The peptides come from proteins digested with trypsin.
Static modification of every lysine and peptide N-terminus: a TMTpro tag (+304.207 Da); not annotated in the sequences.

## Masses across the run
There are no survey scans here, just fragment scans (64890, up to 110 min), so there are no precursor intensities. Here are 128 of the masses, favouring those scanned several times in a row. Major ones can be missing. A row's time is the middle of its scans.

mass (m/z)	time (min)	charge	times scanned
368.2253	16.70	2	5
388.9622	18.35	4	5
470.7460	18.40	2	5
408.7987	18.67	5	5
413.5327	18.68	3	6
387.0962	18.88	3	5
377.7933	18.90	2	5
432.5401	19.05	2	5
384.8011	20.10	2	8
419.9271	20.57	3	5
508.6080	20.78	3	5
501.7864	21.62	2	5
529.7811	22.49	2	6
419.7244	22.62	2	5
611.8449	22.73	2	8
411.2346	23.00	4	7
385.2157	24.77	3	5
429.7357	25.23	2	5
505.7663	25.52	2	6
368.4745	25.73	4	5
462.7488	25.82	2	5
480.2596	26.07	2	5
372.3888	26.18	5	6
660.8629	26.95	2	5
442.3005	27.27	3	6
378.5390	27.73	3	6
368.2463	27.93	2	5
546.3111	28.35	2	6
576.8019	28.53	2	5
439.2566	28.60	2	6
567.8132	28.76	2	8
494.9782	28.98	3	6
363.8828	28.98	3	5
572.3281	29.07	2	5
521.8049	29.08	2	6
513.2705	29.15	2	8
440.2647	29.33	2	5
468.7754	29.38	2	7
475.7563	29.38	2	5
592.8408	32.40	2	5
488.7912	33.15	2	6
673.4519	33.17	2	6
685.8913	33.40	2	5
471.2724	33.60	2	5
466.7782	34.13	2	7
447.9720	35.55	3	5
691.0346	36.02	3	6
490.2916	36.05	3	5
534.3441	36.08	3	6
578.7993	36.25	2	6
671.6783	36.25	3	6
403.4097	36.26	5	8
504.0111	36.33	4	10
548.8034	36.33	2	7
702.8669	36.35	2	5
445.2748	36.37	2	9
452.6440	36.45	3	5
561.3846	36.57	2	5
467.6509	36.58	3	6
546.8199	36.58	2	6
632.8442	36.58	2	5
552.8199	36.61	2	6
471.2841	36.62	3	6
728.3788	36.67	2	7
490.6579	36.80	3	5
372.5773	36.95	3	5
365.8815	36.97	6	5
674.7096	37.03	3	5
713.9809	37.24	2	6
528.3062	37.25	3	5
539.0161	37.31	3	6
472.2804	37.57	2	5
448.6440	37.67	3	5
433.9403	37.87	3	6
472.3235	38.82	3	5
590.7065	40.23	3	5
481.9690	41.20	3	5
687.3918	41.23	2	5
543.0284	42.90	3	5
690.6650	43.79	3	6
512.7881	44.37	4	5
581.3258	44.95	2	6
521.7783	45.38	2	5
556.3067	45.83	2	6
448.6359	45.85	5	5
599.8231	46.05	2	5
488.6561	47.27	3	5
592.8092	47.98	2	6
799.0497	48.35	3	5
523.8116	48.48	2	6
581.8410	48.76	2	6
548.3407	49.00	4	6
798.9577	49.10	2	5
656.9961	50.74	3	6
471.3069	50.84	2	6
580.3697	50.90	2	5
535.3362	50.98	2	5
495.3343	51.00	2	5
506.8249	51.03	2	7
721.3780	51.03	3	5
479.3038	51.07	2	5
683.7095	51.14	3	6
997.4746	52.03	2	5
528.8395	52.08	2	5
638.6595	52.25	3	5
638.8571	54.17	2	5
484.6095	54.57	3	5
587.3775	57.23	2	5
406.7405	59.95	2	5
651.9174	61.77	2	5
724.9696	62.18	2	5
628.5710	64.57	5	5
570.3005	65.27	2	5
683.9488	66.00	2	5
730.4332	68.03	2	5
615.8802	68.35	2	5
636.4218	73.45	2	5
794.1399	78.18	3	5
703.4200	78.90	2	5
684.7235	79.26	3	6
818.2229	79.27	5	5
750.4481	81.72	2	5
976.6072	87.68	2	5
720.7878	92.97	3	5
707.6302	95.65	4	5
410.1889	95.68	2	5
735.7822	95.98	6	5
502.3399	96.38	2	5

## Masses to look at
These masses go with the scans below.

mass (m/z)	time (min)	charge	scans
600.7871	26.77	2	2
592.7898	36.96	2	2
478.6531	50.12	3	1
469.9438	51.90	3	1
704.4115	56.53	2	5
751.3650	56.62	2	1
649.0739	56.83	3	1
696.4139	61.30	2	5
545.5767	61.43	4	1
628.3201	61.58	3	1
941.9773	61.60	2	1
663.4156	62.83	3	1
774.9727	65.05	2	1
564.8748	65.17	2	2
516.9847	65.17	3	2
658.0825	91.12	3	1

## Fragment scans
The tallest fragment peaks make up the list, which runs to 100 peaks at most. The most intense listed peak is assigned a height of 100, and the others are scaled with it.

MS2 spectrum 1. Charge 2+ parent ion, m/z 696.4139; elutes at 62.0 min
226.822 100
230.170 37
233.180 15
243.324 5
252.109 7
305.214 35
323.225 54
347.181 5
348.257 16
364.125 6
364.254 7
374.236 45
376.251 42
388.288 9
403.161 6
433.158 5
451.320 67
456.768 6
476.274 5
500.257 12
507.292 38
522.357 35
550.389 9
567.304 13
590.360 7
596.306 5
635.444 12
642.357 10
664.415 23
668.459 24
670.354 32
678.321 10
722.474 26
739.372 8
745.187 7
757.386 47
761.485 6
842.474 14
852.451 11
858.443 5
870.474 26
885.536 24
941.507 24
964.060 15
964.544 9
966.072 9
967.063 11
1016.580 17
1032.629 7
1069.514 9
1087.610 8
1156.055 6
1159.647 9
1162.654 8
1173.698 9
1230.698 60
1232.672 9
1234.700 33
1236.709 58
Sequence: AMYSIAK
Posterior probability: 99%
Identified fragments:
451.320,y1
757.386,b4
376.251,b1
507.292,b2
305.214,intact tag
522.357,y2
670.354,b3
870.474,b5
722.474,y4
941.507,b6
885.536,y5
1016.580,y6
348.257,a1
842.474,a5
635.444,y3
642.357,a3
739.372,b4-H2O

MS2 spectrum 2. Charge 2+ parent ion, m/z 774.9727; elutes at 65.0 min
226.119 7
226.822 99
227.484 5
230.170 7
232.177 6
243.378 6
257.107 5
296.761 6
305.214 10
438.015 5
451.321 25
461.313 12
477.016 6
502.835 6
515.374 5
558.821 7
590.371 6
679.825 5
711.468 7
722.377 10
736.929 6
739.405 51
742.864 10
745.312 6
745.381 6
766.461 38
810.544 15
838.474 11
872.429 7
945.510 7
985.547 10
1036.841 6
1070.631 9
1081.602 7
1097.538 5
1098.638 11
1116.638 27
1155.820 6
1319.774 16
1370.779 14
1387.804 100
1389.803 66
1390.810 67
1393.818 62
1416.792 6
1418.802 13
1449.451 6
Sequence: RYDVFLK
Posterior probability: 95%
Identified fragments:
739.405,b3
766.461,prec-NH3++
451.321,y1
810.544,y4
461.313,b1
838.474,b4
1098.638,b6
722.377,b3-NH3
305.214,intact tag
985.547,b5
1070.631,y6-H2O
711.468,y3
1081.602,b6-NH3

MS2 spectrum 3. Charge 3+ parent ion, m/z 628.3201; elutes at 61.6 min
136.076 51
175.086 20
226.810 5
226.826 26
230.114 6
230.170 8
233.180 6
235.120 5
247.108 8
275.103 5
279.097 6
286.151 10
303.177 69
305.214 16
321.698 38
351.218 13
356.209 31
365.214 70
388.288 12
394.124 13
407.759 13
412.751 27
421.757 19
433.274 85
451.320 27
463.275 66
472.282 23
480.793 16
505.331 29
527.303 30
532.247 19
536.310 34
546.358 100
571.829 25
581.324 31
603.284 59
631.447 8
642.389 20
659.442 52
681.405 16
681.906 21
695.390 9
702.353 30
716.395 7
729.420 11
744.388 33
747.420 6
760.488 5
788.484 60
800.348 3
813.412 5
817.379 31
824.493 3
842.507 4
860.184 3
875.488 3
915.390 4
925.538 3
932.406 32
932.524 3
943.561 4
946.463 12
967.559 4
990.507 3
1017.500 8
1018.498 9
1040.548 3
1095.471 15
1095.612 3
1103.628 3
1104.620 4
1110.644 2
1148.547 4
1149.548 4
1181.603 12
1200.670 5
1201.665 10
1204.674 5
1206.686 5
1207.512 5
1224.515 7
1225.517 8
Sequence: QLLEYDDVANDQR
Posterior probability: 99%
Identified fragments:
546.358,b2
433.274,b1
303.177,y2
788.484,b4
603.284,y5
659.442,b3
136.076,Imm-Y
932.406,y8
817.379,y7
702.353,y6
532.247,y4
305.214,intact tag
1095.471,y9
394.124,internal YDD
1181.603,b7
286.151,y2-NH3
631.447,a3
1225.517,y10 iso1
1224.515,y10
279.097,internal YD
760.488,a4
915.390,y8-NH3
800.348,y7-NH3

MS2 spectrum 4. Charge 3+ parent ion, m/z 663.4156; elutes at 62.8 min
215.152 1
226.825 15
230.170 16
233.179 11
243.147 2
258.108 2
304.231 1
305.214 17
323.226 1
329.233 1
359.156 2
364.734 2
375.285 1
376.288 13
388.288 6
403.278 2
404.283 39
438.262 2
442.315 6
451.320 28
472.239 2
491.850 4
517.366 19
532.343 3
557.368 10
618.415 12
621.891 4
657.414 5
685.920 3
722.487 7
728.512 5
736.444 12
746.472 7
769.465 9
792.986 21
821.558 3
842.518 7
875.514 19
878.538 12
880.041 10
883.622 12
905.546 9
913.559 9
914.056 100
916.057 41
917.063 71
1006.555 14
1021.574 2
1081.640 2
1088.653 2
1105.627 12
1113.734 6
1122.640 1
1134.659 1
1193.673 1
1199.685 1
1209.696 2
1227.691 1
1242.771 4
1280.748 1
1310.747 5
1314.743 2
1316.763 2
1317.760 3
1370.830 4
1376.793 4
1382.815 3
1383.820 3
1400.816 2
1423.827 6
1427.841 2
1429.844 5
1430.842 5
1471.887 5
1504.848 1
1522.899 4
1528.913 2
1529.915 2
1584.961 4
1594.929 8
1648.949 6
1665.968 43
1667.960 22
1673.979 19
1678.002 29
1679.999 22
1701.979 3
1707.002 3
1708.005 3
Sequence: VLTQEMVKK
Posterior probability: 99%
Identified fragments:
404.283,b1
451.320,y1
792.986,y8++
517.366,b2
875.514,b5
305.214,intact tag
1006.555,b6
376.288,a1
883.622,y2
1105.627,b7
618.415,b3
736.444,y7++
557.368,y4++
769.465,b8++
746.472,b4
1113.734,y4
442.315,y2++
1471.887,y7
657.414,prec-H2O+++
491.850,y3++
1370.830,y6
621.891,y5++
1242.771,y5
1584.961,y8
685.920,y6++
472.239,internal LTQE
359.156,internal TQE

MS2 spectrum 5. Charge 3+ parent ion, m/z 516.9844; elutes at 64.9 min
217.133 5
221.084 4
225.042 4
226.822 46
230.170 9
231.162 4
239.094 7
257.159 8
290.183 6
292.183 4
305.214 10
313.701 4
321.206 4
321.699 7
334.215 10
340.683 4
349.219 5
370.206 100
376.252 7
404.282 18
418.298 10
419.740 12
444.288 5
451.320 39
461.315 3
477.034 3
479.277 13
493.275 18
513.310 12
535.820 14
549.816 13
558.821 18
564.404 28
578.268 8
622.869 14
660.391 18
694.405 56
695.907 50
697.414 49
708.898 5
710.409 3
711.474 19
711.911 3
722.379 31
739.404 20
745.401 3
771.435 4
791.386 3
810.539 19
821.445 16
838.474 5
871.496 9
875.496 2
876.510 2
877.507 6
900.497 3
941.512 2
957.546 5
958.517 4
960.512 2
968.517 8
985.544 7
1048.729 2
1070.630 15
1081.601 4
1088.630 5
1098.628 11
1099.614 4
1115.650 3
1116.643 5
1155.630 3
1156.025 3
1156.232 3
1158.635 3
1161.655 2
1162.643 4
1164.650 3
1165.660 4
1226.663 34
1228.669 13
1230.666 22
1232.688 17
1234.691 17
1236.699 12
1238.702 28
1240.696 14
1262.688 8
Same neutral mass as scan 2, in a different charge state and at about the same time. Shared peaks include scan 2's b1, b3, b4, b5, b6, y1, y3 and y4.
Sequence: RYDVFLK
Posterior probability: 99%
Identified fragments:
370.206,b3++
451.320,y1
722.379,b3-NH3
564.404,y2
739.404,b3
711.474,y3
810.539,y4
493.275,b5++
821.445,b4-NH3
1070.630,a6
549.816,b6++
419.740,b4++
1098.628,b6
305.214,intact tag
968.517,b5-NH3
985.544,b5
957.546,a5
1088.630,y6
838.474,b4
231.162,b1++
1081.601,b6-NH3
461.315,b1

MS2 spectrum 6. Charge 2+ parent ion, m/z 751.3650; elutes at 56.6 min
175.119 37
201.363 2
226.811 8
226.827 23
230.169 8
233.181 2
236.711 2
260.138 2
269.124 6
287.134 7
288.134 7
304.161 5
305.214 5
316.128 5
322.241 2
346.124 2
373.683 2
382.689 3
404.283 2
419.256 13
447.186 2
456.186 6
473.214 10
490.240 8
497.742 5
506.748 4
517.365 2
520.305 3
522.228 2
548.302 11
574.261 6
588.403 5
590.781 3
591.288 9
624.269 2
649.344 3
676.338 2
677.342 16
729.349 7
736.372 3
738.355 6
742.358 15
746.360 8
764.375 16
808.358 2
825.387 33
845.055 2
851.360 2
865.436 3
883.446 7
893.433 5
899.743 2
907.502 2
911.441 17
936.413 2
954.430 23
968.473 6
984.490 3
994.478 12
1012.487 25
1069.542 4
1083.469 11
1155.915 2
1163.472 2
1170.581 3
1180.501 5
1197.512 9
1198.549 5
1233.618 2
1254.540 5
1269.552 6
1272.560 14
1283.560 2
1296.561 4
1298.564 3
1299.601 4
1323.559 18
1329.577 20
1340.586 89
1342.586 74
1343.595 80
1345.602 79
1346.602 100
Sequence: NEESFTWER
Posterior probability: 99%
Identified fragments:
175.119,y1
825.387,y6
1012.487,b6
954.430,y7
911.441,b5
677.342,b3
764.375,b4
742.358,prec-H2O++
419.256,b1
994.478,b6-H2O
1083.469,y8
548.302,b2
473.214,y3-NH3
591.288,y4
490.240,y3
746.360,b4-H2O
287.134,y2-NH3
883.446,a5
738.355,y5
574.261,y4-NH3
893.433,b5-H2O
304.161,y2
305.214,intact tag
520.305,a2
649.344,a3
984.490,a6
346.124,internal EES
808.358,y6-NH3
936.413,y7-H2O

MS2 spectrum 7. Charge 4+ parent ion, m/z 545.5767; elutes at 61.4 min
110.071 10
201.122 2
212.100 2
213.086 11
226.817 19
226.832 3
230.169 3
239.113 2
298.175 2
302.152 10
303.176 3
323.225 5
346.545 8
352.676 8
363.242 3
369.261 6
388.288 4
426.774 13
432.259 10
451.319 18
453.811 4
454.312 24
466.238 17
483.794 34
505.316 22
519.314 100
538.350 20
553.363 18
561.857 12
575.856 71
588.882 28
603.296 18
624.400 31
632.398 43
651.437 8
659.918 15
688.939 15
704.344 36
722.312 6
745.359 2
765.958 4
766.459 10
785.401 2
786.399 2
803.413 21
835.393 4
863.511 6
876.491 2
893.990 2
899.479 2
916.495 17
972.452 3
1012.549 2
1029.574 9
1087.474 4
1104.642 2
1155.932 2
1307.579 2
Sequence: KDNAIILVTHYQR
Posterior probability: 99%
Identified fragments:
519.314,b4++
575.856,b5++
632.398,b6++
704.344,y5
483.794,b3++
803.413,y6
603.296,y4
466.238,y3
916.495,y7
688.939,b7++
426.774,b2++
110.071,Imm-H
302.152,y4++
1029.574,y8
352.676,y5++
369.261,b1++
303.176,y2
239.113,internal TH
1012.549,y8-NH3
785.401,y6-H2O
201.122,internal VT

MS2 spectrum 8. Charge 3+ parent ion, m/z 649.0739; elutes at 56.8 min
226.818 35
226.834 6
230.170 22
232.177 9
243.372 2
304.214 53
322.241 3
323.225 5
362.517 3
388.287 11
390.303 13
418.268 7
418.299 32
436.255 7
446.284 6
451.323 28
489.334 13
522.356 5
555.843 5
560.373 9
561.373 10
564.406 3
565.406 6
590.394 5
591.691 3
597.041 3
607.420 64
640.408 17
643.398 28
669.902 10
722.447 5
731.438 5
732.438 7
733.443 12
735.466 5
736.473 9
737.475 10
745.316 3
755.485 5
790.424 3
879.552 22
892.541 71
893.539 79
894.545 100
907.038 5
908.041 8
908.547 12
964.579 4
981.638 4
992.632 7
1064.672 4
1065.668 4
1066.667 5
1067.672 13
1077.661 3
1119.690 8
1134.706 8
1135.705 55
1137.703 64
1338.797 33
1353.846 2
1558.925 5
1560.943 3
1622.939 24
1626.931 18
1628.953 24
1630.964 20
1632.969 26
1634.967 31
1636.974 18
Sequence: MKLEIDKR
Posterior probability: 99%
Identified fragments:
607.420,y2
304.214,y2++
1338.797,b6
643.398,prec-NH3+++
669.902,b6++
418.268,y4++
436.255,b1
555.843,b4++
590.394,y2-NH3
722.447,y3
755.485,y7++
964.579,y5
981.638,b3
1077.661,y6

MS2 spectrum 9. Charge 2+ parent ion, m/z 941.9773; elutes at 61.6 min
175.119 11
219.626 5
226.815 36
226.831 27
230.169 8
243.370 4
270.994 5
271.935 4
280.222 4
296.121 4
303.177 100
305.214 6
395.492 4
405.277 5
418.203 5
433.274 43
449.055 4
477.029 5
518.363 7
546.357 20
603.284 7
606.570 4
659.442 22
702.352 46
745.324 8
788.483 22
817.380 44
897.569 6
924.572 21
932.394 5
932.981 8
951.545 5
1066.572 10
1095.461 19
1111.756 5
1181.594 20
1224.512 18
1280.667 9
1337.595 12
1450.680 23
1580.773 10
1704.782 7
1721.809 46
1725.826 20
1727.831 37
The same neutral mass as scan 3, at another charge and at about the same time. Shared peaks include that scan's b4, b7, y2, y5, y6, y7, y9 and y10.
Sequence: QLLEYDDVANDQR
Posterior probability: 99%
Identified fragments:
303.177,y2
702.352,y6
817.380,y7
433.274,b1
1450.680,y12
659.442,b3
788.483,b4
546.357,b2
1181.594,b7
1095.461,y9
1224.512,y10
1337.595,y11
175.119,y1
1580.773,b11
1066.572,b6
1280.667,b8
603.284,y5
518.363,a2
305.214,intact tag
405.277,a1
418.203,y3
951.545,b5

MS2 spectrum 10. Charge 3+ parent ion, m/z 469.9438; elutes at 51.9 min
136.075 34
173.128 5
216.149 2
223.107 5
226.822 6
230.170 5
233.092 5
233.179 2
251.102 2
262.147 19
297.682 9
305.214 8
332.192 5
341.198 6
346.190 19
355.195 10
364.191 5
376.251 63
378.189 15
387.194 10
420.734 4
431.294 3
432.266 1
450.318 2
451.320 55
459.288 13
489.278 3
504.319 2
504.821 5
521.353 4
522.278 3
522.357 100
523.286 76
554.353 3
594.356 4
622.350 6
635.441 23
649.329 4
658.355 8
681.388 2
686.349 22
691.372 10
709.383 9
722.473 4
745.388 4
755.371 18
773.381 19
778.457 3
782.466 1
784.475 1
Against scan 1, the neutral mass is about 16.00 Da heavier. Recurring here: scan 1's b1, y1, y2, y3 and y4. Shifted by that mass: that scan's b2 to 523.286, b3 to 686.349, b4 to 773.381.
Sequence: AM[Oxidation]YSIAK
Posterior probability: 99%
Identified fragments:
522.357,y2
523.286,b2
376.251,b1
451.320,y1
136.075,Imm-Y
635.441,y3
686.349,b3
773.381,b4
755.371,b4-H2O
459.288,b2-CH4SO
709.383,b4-CH4SO
658.355,a3
305.214,intact tag
622.350,b3-CH4SO
233.092,internal YS-H2O
223.107,internal YS-CO
745.388,a4
722.473,y4
251.102,internal YS

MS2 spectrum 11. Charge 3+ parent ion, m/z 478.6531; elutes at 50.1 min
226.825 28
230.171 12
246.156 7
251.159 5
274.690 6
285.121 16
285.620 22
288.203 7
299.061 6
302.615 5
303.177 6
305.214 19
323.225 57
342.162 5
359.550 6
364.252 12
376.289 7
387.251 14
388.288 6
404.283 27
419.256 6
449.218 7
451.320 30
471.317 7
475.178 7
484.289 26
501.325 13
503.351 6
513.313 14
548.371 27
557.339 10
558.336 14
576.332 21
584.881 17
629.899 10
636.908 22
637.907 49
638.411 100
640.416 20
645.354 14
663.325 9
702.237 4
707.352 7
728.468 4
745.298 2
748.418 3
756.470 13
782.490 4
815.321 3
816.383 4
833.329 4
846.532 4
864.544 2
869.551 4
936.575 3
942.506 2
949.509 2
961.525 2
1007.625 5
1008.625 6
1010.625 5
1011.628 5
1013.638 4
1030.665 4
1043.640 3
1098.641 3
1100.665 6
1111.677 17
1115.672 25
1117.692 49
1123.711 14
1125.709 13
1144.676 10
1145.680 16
Sequence: VVGGRIPK
Posterior probability: 95%
Identified fragments:
451.320,y1
548.371,y2
404.283,b1
305.214,intact tag
387.251,b5++
756.470,b5-NH3
376.289,a1
503.351,b2
274.690,y2++
1013.638,y7-NH3
1030.665,y7
869.551,b6-NH3

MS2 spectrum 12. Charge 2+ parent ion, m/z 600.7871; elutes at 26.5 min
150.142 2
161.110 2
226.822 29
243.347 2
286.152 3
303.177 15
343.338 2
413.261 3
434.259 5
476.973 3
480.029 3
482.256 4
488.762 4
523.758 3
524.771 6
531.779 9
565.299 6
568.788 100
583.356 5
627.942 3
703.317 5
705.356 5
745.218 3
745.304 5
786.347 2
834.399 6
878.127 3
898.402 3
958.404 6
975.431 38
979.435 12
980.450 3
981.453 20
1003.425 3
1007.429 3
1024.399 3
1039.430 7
Sequence: EMM[Oxidation]GEQR
Posterior probability: 85%
Other contenders: none of these (confidence 15%)
Identified fragments:
568.788,prec-CH4SO++
303.177,y2
565.299,b2
834.399,b5-CH4SO
705.356,b4-CH4SO
434.259,b1
703.317,y6-CH4SO
898.402,b5
286.152,y2-NH3

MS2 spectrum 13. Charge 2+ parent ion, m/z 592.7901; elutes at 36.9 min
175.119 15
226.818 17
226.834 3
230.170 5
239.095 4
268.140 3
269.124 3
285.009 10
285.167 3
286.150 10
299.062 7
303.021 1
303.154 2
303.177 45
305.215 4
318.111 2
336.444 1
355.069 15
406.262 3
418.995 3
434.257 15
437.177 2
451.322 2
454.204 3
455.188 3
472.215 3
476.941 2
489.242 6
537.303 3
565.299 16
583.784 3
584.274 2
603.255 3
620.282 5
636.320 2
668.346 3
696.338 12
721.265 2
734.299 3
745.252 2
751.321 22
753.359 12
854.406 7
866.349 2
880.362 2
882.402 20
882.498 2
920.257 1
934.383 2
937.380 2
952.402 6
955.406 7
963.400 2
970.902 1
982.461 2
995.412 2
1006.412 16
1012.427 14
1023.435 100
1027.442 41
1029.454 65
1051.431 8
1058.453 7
Compared with scan 12, the neutral mass is about 15.99 Da lighter. Shared peaks include scan 12's b1, b2 and y2. Moved by the same mass: that scan's b5 to 882.402.
Sequence: EMMGEQR
Posterior probability: 99%
Identified fragments:
303.177,y2
751.321,y6
882.402,b5
565.299,b2
175.119,y1
434.257,b1
696.338,b3
753.359,b4
286.150,y2-NH3
854.406,a5
489.242,y4
620.282,y5
305.215,intact tag
734.299,y6-NH3
285.167,y2-H2O
603.255,y5-NH3
583.784,prec-H2O++
537.303,a2
668.346,a3
406.262,a1
472.215,y4-NH3
318.111,internal MGE
584.274,prec-NH3++

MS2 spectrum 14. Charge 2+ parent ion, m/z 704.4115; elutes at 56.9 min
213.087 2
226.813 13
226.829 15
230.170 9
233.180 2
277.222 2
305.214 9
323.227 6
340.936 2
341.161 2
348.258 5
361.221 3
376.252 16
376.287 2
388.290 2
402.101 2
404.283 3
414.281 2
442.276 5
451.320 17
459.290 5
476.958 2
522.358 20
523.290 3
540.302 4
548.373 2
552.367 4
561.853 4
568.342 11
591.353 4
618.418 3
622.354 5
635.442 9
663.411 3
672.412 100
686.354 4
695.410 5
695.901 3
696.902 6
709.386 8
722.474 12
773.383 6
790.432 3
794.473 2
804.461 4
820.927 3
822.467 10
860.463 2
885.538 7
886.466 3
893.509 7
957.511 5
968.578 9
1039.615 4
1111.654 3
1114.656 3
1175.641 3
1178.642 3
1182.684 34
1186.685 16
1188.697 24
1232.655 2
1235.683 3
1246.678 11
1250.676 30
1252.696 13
The same neutral mass as scan 10, at another charge, but 5 min later. Shared peaks include that scan's b1, b2, b3, b4, y1, y2, y3 and y4.
Sequence: AM[Oxidation]YSIAK
Posterior probability: 99%
Identified fragments:
672.412,prec-CH4SO++
522.358,y2
451.320,y1
376.252,b1
722.474,y4
822.467,b5-CH4SO
305.214,intact tag
968.578,y6-CH4SO
635.442,y3
709.386,b4-CH4SO
885.538,y5
893.509,b6-CH4SO
773.383,b4
348.258,a1
459.290,b2-CH4SO
622.354,b3-CH4SO
695.410,prec-H2O++
957.511,b6
686.354,b3
618.418,y3-NH3
523.290,b2
695.901,prec-NH3++
886.466,b5

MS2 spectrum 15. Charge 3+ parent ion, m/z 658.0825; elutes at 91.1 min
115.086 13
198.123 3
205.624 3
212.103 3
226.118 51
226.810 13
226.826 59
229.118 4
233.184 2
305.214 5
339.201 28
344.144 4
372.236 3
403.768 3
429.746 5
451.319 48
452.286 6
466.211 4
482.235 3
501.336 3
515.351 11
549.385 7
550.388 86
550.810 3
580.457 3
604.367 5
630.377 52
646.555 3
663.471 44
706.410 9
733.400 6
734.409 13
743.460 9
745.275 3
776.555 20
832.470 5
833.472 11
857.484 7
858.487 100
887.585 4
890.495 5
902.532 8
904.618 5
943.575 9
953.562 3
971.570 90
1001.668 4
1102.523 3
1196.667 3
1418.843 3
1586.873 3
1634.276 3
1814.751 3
Sequence: PLDIDLPQLIVK
Posterior probability: 99%
Identified fragments:
858.487,b5
971.570,b6
550.388,y2
630.377,b3
226.118,internal PQ
451.319,y1
663.471,y3
339.201,internal LPQ
776.555,y4
515.351,b2
743.460,b4
943.575,a6
452.286,internal LPQL
305.214,intact tag
904.618,y5
1001.668,y6
229.118,internal LD
344.144,internal DID
887.585,y5-NH3
501.336,y6++
198.123,internal PQ-CO
953.562,b6-H2O

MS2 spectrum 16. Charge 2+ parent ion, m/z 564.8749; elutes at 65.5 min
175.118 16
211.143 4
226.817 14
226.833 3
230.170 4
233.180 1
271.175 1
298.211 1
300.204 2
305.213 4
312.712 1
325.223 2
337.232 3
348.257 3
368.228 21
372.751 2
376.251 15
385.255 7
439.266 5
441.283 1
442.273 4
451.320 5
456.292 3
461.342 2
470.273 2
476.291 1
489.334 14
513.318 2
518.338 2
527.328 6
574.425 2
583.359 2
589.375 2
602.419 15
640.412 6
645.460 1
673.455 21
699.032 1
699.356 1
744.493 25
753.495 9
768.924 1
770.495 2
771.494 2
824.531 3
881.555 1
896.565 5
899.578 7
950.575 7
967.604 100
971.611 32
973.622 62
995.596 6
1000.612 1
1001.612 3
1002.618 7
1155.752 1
Sequence: ALIAAPLR
Posterior probability: 65%
Other contenders: ALLAAPLR (confidence 35%)
Identified fragments for the first candidate:
744.493,b5
368.228,y3-NH3
673.455,b4
175.118,y1
602.419,b3
376.251,b1
489.334,b2
753.495,y7
385.255,y3
640.412,y6
527.328,y5
439.266,y4-NH3
305.213,intact tag
348.257,a1
456.292,y4
461.342,a2
574.425,a3
271.175,y2-NH3
298.211,internal LIA
645.460,a4

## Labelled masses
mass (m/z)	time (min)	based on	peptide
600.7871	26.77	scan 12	EMM[Oxidation]GEQR
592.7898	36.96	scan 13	EMMGEQR
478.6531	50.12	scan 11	VVGGRIPK
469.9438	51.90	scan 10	AM[Oxidation]YSIAK
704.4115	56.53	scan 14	AM[Oxidation]YSIAK
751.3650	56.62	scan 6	NEESFTWER
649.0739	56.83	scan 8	MKLEIDKR
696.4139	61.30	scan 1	AMYSIAK
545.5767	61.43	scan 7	KDNAIILVTHYQR
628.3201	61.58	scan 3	QLLEYDDVANDQR
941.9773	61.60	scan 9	QLLEYDDVANDQR
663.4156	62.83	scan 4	VLTQEMVKK
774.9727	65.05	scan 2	RYDVFLK
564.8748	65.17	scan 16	ALIAAPLR (I or L uncertain)
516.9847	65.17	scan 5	RYDVFLK
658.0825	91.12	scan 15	PLDIDLPQLIVK